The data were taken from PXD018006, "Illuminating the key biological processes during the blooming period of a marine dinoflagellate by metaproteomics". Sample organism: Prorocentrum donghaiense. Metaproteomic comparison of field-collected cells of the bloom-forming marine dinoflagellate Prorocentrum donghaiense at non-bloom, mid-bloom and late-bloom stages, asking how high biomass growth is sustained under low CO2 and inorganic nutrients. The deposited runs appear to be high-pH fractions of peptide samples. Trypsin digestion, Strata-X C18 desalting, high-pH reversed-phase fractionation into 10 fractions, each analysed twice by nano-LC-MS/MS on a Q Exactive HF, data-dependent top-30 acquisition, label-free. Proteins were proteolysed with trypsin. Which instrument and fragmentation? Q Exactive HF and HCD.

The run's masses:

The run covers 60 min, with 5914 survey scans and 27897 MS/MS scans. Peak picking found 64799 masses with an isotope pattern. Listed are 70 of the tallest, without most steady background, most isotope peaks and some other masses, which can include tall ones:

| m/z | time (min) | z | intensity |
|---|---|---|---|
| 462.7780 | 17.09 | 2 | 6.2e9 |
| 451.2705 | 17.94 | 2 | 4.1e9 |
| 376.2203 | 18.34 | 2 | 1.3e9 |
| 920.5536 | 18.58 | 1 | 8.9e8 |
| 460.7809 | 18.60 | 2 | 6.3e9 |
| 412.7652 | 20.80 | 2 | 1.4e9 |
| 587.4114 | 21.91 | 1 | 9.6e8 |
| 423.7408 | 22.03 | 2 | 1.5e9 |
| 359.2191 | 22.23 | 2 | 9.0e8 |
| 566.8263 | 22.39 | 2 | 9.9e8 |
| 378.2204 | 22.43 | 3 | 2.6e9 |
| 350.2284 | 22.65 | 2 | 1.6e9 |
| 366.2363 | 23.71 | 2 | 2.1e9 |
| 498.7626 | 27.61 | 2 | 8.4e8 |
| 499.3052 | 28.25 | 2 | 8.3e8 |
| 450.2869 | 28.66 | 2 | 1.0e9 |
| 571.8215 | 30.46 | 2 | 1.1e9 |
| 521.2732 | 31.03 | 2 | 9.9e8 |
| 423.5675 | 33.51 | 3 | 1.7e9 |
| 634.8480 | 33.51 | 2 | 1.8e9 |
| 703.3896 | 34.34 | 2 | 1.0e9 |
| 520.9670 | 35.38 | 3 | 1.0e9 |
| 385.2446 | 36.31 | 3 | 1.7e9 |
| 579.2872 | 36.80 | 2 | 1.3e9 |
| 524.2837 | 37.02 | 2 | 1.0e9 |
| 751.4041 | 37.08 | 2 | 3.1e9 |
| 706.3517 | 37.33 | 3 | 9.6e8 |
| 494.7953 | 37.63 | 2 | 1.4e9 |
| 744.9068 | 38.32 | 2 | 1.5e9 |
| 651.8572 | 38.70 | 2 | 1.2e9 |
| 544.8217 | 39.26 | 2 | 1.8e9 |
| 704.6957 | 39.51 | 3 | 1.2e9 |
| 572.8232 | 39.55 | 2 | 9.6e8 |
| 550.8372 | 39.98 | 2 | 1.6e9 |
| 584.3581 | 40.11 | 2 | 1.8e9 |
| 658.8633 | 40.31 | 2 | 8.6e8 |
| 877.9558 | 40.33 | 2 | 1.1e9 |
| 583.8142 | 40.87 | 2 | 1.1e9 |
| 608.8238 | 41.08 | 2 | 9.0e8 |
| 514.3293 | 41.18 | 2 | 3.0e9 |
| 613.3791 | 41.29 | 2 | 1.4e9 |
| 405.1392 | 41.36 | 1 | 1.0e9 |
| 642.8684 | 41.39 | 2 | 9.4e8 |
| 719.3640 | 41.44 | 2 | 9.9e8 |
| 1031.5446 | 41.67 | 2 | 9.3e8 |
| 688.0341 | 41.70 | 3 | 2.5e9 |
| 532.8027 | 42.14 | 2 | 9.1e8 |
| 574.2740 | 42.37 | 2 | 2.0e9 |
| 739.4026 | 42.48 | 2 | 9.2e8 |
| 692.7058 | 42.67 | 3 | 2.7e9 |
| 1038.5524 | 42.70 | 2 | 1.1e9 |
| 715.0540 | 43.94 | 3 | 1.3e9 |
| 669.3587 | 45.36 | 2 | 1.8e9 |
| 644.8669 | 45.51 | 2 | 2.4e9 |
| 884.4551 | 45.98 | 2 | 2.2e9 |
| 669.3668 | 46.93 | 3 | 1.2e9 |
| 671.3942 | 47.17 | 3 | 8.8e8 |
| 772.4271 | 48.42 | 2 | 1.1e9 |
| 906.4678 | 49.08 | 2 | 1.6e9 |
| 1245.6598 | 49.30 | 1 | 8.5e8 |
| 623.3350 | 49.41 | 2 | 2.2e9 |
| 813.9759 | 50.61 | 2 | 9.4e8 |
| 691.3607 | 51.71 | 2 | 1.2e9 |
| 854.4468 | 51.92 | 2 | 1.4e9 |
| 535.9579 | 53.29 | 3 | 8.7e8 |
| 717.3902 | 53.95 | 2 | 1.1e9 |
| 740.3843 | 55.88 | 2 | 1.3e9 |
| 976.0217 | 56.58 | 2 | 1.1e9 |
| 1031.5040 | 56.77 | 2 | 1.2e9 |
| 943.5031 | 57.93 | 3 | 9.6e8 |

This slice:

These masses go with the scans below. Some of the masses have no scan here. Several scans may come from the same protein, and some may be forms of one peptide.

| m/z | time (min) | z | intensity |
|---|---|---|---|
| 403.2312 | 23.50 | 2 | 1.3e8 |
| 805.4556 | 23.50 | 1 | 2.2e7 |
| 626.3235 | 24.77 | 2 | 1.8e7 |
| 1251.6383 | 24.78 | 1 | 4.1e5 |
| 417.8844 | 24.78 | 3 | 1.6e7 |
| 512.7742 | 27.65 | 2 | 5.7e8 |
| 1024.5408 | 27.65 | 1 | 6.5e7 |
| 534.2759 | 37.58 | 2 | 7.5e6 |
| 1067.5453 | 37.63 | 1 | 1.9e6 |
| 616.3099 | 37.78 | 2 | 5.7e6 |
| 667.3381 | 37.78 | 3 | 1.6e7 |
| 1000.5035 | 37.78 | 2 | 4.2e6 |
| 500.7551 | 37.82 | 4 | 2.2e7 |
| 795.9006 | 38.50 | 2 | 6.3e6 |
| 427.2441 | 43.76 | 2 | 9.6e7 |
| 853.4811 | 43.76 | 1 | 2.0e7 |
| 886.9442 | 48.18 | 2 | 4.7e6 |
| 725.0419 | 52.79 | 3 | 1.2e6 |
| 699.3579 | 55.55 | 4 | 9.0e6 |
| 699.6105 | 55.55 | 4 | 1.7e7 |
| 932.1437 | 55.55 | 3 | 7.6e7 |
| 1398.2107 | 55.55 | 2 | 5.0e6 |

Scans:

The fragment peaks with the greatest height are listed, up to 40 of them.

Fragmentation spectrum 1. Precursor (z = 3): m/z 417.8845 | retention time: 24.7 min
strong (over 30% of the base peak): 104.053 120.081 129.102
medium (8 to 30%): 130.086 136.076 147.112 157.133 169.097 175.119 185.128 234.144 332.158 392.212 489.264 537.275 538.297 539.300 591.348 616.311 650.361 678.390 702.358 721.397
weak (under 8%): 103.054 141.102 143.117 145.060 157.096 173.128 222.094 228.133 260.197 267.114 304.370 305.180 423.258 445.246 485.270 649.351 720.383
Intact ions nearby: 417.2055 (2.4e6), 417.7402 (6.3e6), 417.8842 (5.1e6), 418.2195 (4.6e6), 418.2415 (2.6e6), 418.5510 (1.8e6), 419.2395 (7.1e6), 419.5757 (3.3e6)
Fragment matches: y1 = 147.112 | y2 = 234.144 | y3 = 305.180 | y4 = 392.212 | y5 = 489.264 | b4 = 485.270 | b5 = 616.311 | y1-H2O = 129.102 | y1-NH3 = 130.086 | int. LN = 228.133 | int. FPS = 332.158 | immonium M = 104.053 | immonium F = 120.081
Assignment: KLNEMFPSASK [99%]
Source protein: Protein kinase domain-containing protein (PCOR1329_LOCUS54166, A0ABN9V5Q1, Prorocentrum cordatum)

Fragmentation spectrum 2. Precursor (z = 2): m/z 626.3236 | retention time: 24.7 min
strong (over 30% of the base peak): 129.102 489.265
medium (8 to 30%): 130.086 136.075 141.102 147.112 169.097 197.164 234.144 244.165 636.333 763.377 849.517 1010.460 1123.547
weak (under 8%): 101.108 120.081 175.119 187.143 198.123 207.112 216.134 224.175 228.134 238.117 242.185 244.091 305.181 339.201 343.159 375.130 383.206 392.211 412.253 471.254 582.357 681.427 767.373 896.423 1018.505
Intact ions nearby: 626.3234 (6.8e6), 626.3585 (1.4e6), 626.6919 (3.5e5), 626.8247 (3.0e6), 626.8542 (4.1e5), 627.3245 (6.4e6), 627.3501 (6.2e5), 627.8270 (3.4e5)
The same neutral mass as scan 1, in a different charge state and at about the same time. Shared peaks include that scan's y1, y2, y3, y4 and y5.
Fragment matches: y1 = 147.112 | y2 = 234.144 | y3 = 305.181 | y4 = 392.211 | y5 = 489.265 | y6 = 636.333 | y7 = 767.373 | y8 = 896.423 | y9 = 1010.460 | y10 = 1123.547 | b2 = 242.185 | b6 = 763.377 | b9 = 1018.505 | y1-H2O = 129.102 | y1-NH3 = 130.086 | y2-H2O = 216.134 | y5-H2O = 471.254 | b2-H2O = 224.175 | b3-NH3 = 339.201 | a1 = 101.108 | int. LN = 228.134 | int. NE = 244.091 | int. PSAS = 343.159 | int. NEM = 375.130 | immonium F = 120.081
Assignment: KLNEMFPSASK [99%]
Source protein: Protein kinase domain-containing protein (PCOR1329_LOCUS54166, A0ABN9V5Q1, Prorocentrum cordatum)

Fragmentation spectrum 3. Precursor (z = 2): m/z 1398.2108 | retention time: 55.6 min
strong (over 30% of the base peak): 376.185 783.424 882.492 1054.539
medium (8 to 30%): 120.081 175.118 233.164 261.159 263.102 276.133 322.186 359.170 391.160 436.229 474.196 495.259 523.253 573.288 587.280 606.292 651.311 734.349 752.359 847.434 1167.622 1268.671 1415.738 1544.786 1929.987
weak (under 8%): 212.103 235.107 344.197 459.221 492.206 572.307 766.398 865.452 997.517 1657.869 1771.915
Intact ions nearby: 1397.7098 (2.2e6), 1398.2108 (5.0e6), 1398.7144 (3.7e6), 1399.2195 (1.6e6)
Fragment matches: y1 = 175.118 | y2 = 322.186 | y3 = 436.229 | y4 = 573.288 | y6 = 783.424 | y7 = 882.492 | y8 = 997.517 | y9 = 1054.539 | y10 = 1167.622 | y11 = 1268.671 | y12 = 1415.738 | y13 = 1544.786 | y14 = 1657.869 | y15 = 1771.915 | y17 = 1929.987 | b2 = 261.159 | b3 = 376.185 | b4 = 523.253 | b5 = 651.311 | b6 = 752.359 | y6-NH3 = 766.398 | b6-H2O = 734.349 | b7-H2O = 847.434 | a2 = 233.164 | a4 = 495.259 | int. DF-CO = 235.107 | int. DF = 263.102 | int. FQ = 276.133 | int. DFQ = 391.160 | int. DFQT = 492.206 | immonium F = 120.081
Assignment: FLDFQTIGTNLEFTIGDVPLHNFR selected as M+1 [99%]
Source protein: GMP phosphodiesterase delta subunit domain-containing protein (PCOR1329_LOCUS56796, A0ABN9VCH6, Prorocentrum cordatum)

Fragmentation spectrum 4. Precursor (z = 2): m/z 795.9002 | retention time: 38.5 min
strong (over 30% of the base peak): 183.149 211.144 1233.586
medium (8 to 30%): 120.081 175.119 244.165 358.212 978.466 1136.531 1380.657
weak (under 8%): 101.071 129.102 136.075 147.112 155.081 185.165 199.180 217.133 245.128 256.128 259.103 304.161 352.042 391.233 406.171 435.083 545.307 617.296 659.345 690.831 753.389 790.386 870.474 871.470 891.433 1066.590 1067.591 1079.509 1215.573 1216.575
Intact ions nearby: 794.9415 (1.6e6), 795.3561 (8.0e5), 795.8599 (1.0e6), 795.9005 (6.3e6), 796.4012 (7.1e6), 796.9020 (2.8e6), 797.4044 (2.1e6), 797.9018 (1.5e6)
Fragment matches: y1 = 175.119 | y2 = 304.161 | y4 = 545.307 | y5 = 659.345 | y6 = 790.386 | y7 = 891.433 | y8 = 978.466 | y9 = 1079.509 | y10 = 1136.531 | y11 = 1233.586 | y11²⁺ = 617.296 | y12 = 1380.657 | y12²⁺ = 690.831 | b2 = 211.144 | b3 = 358.212 | y11-H2O = 1215.573 | a2 = 183.149 | int. PG = 155.081 | int. FP-CO = 217.133 | int. FP = 245.128 | int. PGT = 256.128 | immonium Q = 101.071 | immonium F = 120.081
Assignment: PIFPGTSTMNQLER [99%]
Source protein: Protein kinase domain-containing protein (PCOR1329_LOCUS54166, A0ABN9V5Q1, Prorocentrum cordatum)

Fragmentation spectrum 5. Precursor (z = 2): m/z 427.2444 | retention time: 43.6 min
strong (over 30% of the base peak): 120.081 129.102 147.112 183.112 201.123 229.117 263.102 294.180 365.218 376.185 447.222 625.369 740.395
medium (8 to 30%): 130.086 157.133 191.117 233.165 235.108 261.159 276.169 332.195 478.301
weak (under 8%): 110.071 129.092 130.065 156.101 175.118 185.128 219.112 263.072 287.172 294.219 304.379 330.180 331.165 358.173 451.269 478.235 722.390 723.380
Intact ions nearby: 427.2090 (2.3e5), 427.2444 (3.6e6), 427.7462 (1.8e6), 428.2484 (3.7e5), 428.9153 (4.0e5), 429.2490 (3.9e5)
Fragment matches: y1 = 147.112 | y2 = 294.180 | y3 = 365.218 | y4 = 478.301 | y5 = 625.369 | y6 = 740.395 | b2 = 229.117 | b3 = 376.185 | y1-H2O = 129.102 | y1-NH3 = 130.086 | y2-H2O = 276.169 | y6-H2O = 722.390 | b3-H2O = 358.173 | a2 = 201.123 | int. LA-CO = 157.133 | int. LA = 185.128 | int. AF-CO = 191.117 | int. AF = 219.112 | int. FL-CO = 233.165 | int. DF-CO = 235.108 | int. FL = 261.159 | int. DF = 263.102 | int. FLA = 332.195 | int. DFLA = 447.222 | immonium F = 120.081
Assignment: IDFLAFK [95%]
Source protein: GMP phosphodiesterase delta subunit domain-containing protein (PCOR1329_LOCUS56796, A0ABN9VCH6, Prorocentrum cordatum)

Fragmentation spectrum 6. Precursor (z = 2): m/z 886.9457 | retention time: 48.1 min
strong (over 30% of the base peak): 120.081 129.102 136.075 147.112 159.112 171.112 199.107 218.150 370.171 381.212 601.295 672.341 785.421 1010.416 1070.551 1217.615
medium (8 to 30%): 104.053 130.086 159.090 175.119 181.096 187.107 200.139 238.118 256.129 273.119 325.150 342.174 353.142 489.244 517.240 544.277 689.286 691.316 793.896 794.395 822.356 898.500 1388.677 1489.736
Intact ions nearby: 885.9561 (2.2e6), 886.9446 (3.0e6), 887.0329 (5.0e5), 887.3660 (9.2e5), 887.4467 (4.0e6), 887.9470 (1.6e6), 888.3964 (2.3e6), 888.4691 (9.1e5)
Fragment matches: y1 = 147.112 | y2 = 218.150 | y3 = 381.212 | y4 = 544.277 | y5 = 601.295 | y6 = 672.341 | y7 = 785.421 | y8 = 898.500 | y10 = 1070.551 | y11 = 1217.615 | y13 = 1388.677 | y14 = 1489.736 | y15²⁺ = 793.896 | b2 = 187.107 | y1-H2O = 129.102 | y1-NH3 = 130.086 | y2-H2O = 200.139 | a2 = 159.112 | int. PT-CO = 171.112 | int. PT-H2O = 181.096 | int. PT = 199.107 | int. PTG-H2O = 238.118 | int. PTG = 256.129 | int. TGN = 273.119 | int. PTGN = 370.171 | int. PTGNF = 517.240 | immonium F = 120.081 | immonium Y = 136.075 | y15²⁺+i = 794.395
Assignment: SVPTGNFGDILAGYYAK [99%]
Source protein: Threonine synthase (PCOR1329_LOCUS5189, A0ABN9PT05, Prorocentrum cordatum)

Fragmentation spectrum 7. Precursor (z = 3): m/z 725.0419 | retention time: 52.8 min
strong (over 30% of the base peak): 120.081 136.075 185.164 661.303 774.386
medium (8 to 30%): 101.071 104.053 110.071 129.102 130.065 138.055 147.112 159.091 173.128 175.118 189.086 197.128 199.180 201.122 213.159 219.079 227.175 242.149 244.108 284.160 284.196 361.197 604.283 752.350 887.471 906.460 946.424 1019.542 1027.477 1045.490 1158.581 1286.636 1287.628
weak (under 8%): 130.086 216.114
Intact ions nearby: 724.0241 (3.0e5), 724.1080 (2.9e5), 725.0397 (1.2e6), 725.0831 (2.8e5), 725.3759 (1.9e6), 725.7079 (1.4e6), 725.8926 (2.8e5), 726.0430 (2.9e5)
Fragment matches: y1 = 175.118 | y2 = 361.197 | y5 = 604.283 | y6 = 661.303 | y7 = 774.386 | y8 = 887.471 | b2 = 189.086 | b9 = 946.424 | b10 = 1045.490 | b11 = 1158.581 | b12 = 1286.636 | b3-H2O = 284.160 | b10-H2O = 1027.477 | int. SL-CO = 173.128 | int. VL-CO = 185.164 | int. LL-CO = 199.180 | int. SL = 201.122 | int. VL = 213.159 | int. LL = 227.175 | int. LQ = 242.149 | int. LLG = 284.196 | immonium Q = 101.071 | immonium H = 110.071 | immonium Y = 136.075 | immonium W = 159.091 | b12+i = 1287.628
Assignment: TSLAAYHDSVLQLLGGGEWR [99%]
Source protein: ABC transporter domain-containing protein (PCOR1329_LOCUS62462, A0ABN9W1P1, Prorocentrum cordatum)

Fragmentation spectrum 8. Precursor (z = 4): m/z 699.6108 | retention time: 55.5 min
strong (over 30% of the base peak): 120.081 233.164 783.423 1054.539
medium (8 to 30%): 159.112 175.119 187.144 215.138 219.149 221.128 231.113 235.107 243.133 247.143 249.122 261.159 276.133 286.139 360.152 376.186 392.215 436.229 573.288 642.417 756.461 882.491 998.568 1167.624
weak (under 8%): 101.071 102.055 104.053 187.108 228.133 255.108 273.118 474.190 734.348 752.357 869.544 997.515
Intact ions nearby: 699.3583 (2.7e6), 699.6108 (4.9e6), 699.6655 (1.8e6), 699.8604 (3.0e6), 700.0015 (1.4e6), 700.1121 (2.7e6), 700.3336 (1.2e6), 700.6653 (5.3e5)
Fragment matches: y1 = 175.119 | y3 = 436.229 | y4 = 573.288 | y6 = 783.423 | y6²⁺ = 392.215 | y7 = 882.491 | y8 = 997.515 | y9 = 1054.539 | y10 = 1167.624 | b2 = 261.159 | b3 = 376.186 | b6 = 752.357 | b6-H2O = 734.348 | a2 = 233.164 | int. TI-CO = 187.144 | int. TI = 215.138 | int. FT-CO = 221.128 | int. NL = 228.133 | int. FT-H2O = 231.113 | int. LE = 243.133 | int. FT = 249.122 | int. GTN-H2O = 255.108 | int. GTN = 273.118 | int. FQ = 276.133 | int. IGD = 286.139 | immonium Q = 101.071 | immonium E = 102.055 | immonium F = 120.081
Assignment: FLDFQTIGTNLEFTIGDVPLHNFR selected as M+1 [90%]
Source protein: GMP phosphodiesterase delta subunit domain-containing protein (PCOR1329_LOCUS56796, A0ABN9VCH6, Prorocentrum cordatum)

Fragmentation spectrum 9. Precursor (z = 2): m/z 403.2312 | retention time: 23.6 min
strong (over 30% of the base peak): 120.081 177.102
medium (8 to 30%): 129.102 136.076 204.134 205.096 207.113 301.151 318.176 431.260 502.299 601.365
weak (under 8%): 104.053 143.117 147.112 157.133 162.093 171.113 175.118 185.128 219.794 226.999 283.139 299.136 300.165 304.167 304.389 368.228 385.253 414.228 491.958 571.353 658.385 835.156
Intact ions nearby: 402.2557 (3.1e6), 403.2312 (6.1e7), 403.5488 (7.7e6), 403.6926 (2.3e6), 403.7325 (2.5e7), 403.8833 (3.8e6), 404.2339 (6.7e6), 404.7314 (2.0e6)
Fragment matches: y1 = 147.112 | y2 = 204.134 | y3 = 318.176 | y4 = 431.260 | y5 = 502.299 | y6 = 601.365 | b2 = 205.096 | b3 = 304.167 | y1-H2O = 129.102 | y3-H2O = 300.165 | y3-NH3 = 301.151 | y4-NH3 = 414.228 | a2 = 177.102 | int. VA-CO = 143.117 | int. AI-CO = 157.133 | int. VA = 171.113 | int. AI = 185.128 | immonium F = 120.081
Assignment: GFVAINGK [95%]
Source protein: Uncharacterized protein (PMIC02512_LOCUS2030, A0A7S2X4B2, Prorocentrum micans)

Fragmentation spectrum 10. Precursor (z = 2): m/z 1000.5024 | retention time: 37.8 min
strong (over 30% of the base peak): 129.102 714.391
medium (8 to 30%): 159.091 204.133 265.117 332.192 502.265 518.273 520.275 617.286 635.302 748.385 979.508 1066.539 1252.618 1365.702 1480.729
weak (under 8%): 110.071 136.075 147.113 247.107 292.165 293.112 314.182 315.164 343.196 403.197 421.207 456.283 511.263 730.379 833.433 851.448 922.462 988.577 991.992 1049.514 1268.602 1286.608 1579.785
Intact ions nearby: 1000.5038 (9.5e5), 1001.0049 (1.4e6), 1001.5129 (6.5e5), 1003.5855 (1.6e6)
Fragment matches: y1 = 147.113 | y2 = 204.133 | y3 = 332.192 | y4 = 518.273 | y6 = 714.391 | y7 = 851.448 | y9 = 979.508 | y10 = 1066.539 | y11 = 1252.618 | y12 = 1365.702 | y13 = 1480.729 | y14 = 1579.785 | b2 = 293.112 | b3 = 421.207 | b4 = 520.275 | b5 = 635.302 | b6 = 748.385 | b11 = 1286.608 | y1-H2O = 129.102 | y3-H2O = 314.182 | y3-NH3 = 315.164 | y10-NH3 = 1049.514 | b3-H2O = 403.197 | b4-H2O = 502.265 | b5-H2O = 617.286 | b6-H2O = 730.379 | b11-H2O = 1268.602 | a2 = 265.117 | parent-NH3²⁺ = 991.992 | int. YK = 292.165 | int. KVD = 343.196 | int. KVDI = 456.283 | int. PVWQ = 511.263 | immonium H = 110.071 | immonium Y = 136.075 | immonium W = 159.091
Assignment: EYKVDIWSGAHPVWQGK [99%]
Source protein: Large ribosomal subunit protein bL31c (PCOR1329_LOCUS4491, A0ABN9PS52, Prorocentrum cordatum)

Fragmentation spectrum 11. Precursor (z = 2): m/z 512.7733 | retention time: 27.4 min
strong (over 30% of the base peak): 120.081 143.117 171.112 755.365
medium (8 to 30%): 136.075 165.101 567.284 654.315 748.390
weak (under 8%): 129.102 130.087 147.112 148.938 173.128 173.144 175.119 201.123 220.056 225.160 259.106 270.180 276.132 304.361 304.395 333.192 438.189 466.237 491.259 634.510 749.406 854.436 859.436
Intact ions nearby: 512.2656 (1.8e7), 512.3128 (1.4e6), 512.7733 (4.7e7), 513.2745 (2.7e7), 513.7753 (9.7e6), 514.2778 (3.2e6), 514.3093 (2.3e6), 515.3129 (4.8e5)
Fragment matches: y1 = 175.119 | y4 = 466.237 | y5 = 567.284 | y6 = 654.315 | y7 = 755.365 | y8 = 854.436 | b2 = 171.112 | b3 = 270.180 | a2 = 143.117 | int. VT-CO = 173.128 | int. VT = 201.123 | immonium F = 120.081
Assignment: GLVTSTFSGR [99%]
Source protein: Kringle domain-containing protein (PCOR1329_LOCUS58800, A0ABN9VN80, Prorocentrum cordatum)

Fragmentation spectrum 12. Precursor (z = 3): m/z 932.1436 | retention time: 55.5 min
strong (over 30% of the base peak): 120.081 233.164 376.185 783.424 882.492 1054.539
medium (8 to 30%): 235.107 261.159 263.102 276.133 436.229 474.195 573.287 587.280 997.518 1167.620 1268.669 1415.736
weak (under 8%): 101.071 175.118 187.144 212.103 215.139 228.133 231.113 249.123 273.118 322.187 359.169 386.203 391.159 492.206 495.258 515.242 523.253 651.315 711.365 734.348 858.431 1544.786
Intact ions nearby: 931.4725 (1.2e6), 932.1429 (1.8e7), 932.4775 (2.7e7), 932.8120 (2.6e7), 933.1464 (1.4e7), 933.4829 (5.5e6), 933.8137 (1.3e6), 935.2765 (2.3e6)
Fragment matches: y1 = 175.118 | y2 = 322.187 | y3 = 436.229 | y4 = 573.287 | y6 = 783.424 | y7 = 882.492 | y8 = 997.518 | y9 = 1054.539 | y10 = 1167.620 | y11 = 1268.669 | y12 = 1415.736 | y13 = 1544.786 | b2 = 261.159 | b3 = 376.185 | b4 = 523.253 | b5 = 651.315 | b6-H2O = 734.348 | a2 = 233.164 | a4 = 495.258 | int. TI-CO = 187.144 | int. TI = 215.139 | int. NL = 228.133 | int. FT-H2O = 231.113 | int. DF-CO = 235.107 | int. FT = 249.123 | int. DF = 263.102 | int. GTN = 273.118 | int. FQ = 276.133 | int. IGTN = 386.203 | int. DFQ = 391.159 | int. DFQT = 492.206 | immonium Q = 101.071 | immonium F = 120.081
Assignment: FLDFQTIGTNLEFTIGDVPLHNFR [99%]
Source protein: GMP phosphodiesterase delta subunit domain-containing protein (PCOR1329_LOCUS56796, A0ABN9VCH6, Prorocentrum cordatum)

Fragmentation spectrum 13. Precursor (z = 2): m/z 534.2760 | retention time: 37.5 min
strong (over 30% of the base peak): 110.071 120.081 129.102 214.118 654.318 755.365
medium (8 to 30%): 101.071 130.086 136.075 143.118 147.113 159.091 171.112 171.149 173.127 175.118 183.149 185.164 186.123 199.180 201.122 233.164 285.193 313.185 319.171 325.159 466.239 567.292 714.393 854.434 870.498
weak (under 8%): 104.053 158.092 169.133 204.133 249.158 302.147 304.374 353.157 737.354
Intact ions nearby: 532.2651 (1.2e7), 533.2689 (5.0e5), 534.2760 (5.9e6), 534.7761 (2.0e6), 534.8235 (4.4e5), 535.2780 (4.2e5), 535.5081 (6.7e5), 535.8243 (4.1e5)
Relative to scan 11, the neutral mass is about 43.01 Da heavier. Recurring here: scan 11's y1, y4, y5, y6, y7 and y8. Shifted by that mass: scan 11's b2 to 214.118, b3 to 313.185.
Fragment matches: y1 = 175.118 | y3 = 319.171 | y4 = 466.239 | y5 = 567.292 | y6 = 654.318 | y7 = 755.365 | y8 = 854.434 | b2 = 214.118 | b3 = 313.185 | y1-NH3 = 158.092 | y3-NH3 = 302.147 | y7-H2O = 737.354 | a2 = 186.123 | a3 = 285.193 | int. VT-CO = 173.127 | int. VT = 201.122 | immonium F = 120.081
Assignment: (carb)-GLVTSTFSGR [85%]
Source protein: Kringle domain-containing protein (PCOR1329_LOCUS58800, A0ABN9VN80, Prorocentrum cordatum)

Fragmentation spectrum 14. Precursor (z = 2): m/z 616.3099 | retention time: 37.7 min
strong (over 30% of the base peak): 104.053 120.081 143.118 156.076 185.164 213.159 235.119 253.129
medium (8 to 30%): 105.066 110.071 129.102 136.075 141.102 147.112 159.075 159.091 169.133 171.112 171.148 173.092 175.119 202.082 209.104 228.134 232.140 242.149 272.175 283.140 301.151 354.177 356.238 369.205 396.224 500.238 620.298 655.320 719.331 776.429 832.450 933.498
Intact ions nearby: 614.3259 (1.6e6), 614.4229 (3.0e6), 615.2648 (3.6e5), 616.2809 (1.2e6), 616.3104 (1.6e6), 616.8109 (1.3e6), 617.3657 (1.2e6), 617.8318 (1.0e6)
Fragment matches: y1 = 156.076 | y2 = 253.129 | y3 = 354.177 | b2 = 213.159 | y2-H2O = 235.119 | b4-H2O = 396.224 | a2 = 185.164 | int. NS = 202.082 | int. LN = 228.134 | int. NSV-H2O = 283.140 | int. NSV = 301.151 | immonium M = 104.053 | immonium H = 110.071 | immonium F = 120.081
Assignment: VLNSVMSFTPH [99%]
Source protein: PA domain-containing protein (PCOR1329_LOCUS59625, A0ABN9VN85, Prorocentrum cordatum)

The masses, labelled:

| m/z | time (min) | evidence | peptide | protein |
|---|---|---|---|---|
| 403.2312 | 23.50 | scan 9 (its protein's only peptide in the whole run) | GFVAINGK | Uncharacterized protein (A0A7S2X4B2) (rests on one peptide) |
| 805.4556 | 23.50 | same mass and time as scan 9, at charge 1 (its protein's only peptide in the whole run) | GFVAINGK | Uncharacterized protein (A0A7S2X4B2) (rests on one peptide) |
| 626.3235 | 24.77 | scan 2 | KLNEMFPSASK | Protein kinase domain-containing protein (A0ABN9V5Q1) |
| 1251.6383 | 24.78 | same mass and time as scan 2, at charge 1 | KLNEMFPSASK | Protein kinase domain-containing protein (A0ABN9V5Q1) |
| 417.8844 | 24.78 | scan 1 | KLNEMFPSASK | Protein kinase domain-containing protein (A0ABN9V5Q1) |
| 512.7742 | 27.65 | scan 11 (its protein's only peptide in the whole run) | GLVTSTFSGR | Kringle domain-containing protein (A0ABN9VN80) (rests on one peptide) |
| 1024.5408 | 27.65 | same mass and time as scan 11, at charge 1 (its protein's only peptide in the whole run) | GLVTSTFSGR | Kringle domain-containing protein (A0ABN9VN80) (rests on one peptide) |
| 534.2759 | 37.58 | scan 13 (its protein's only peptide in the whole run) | (carb)-GLVTSTFSGR | Kringle domain-containing protein (A0ABN9VN80) (rests on one peptide) |
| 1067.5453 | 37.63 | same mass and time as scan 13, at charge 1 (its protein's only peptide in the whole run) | (carb)-GLVTSTFSGR | Kringle domain-containing protein (A0ABN9VN80) (rests on one peptide) |
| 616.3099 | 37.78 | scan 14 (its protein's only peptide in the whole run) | VLNSVMSFTPH | PA domain-containing protein (A0ABN9VN85) (rests on one peptide) |
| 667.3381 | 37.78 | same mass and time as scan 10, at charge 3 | EYKVDIWSGAHPVWQGK | Large ribosomal subunit protein bL31c (A0ABN9PS52) |
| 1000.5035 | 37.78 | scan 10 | EYKVDIWSGAHPVWQGK | Large ribosomal subunit protein bL31c (A0ABN9PS52) |
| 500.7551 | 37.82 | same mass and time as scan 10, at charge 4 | EYKVDIWSGAHPVWQGK | Large ribosomal subunit protein bL31c (A0ABN9PS52) |
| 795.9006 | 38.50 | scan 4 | PIFPGTSTMNQLER | Protein kinase domain-containing protein (A0ABN9V5Q1) |
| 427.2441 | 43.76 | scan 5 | IDFLAFK | GMP phosphodiesterase delta subunit domain-containing protein (A0ABN9VCH6) |
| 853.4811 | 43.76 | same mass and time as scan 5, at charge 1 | IDFLAFK | GMP phosphodiesterase delta subunit domain-containing protein (A0ABN9VCH6) |
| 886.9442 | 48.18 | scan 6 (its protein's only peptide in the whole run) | SVPTGNFGDILAGYYAK | Threonine synthase (A0ABN9PT05) (rests on one peptide) |
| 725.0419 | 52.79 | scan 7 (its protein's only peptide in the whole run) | TSLAAYHDSVLQLLGGGEWR | ABC transporter domain-containing protein (A0ABN9W1P1) (rests on one peptide) |
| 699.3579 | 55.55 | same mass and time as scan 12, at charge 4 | FLDFQTIGTNLEFTIGDVPLHNFR | GMP phosphodiesterase delta subunit domain-containing protein (A0ABN9VCH6) |
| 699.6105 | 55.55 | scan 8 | FLDFQTIGTNLEFTIGDVPLHNFR selected as M+1 | GMP phosphodiesterase delta subunit domain-containing protein (A0ABN9VCH6) |
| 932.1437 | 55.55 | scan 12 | FLDFQTIGTNLEFTIGDVPLHNFR | GMP phosphodiesterase delta subunit domain-containing protein (A0ABN9VCH6) |
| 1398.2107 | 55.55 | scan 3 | FLDFQTIGTNLEFTIGDVPLHNFR selected as M+1 | GMP phosphodiesterase delta subunit domain-containing protein (A0ABN9VCH6) |

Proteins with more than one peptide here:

- Scans 1, 2 and 4: 2 peptides of Protein kinase domain-containing protein (PCOR1329_LOCUS54166, A0ABN9V5Q1, Prorocentrum cordatum). These scans cover residues 337-350 and 385-395 of its 525 residues.
- Scans 3, 5, 8 and 12: 2 peptides of GMP phosphodiesterase delta subunit domain-containing protein (PCOR1329_LOCUS56796, A0ABN9VCH6, Prorocentrum cordatum). These scans cover residues 32-38 and 82-105 of its 197 residues.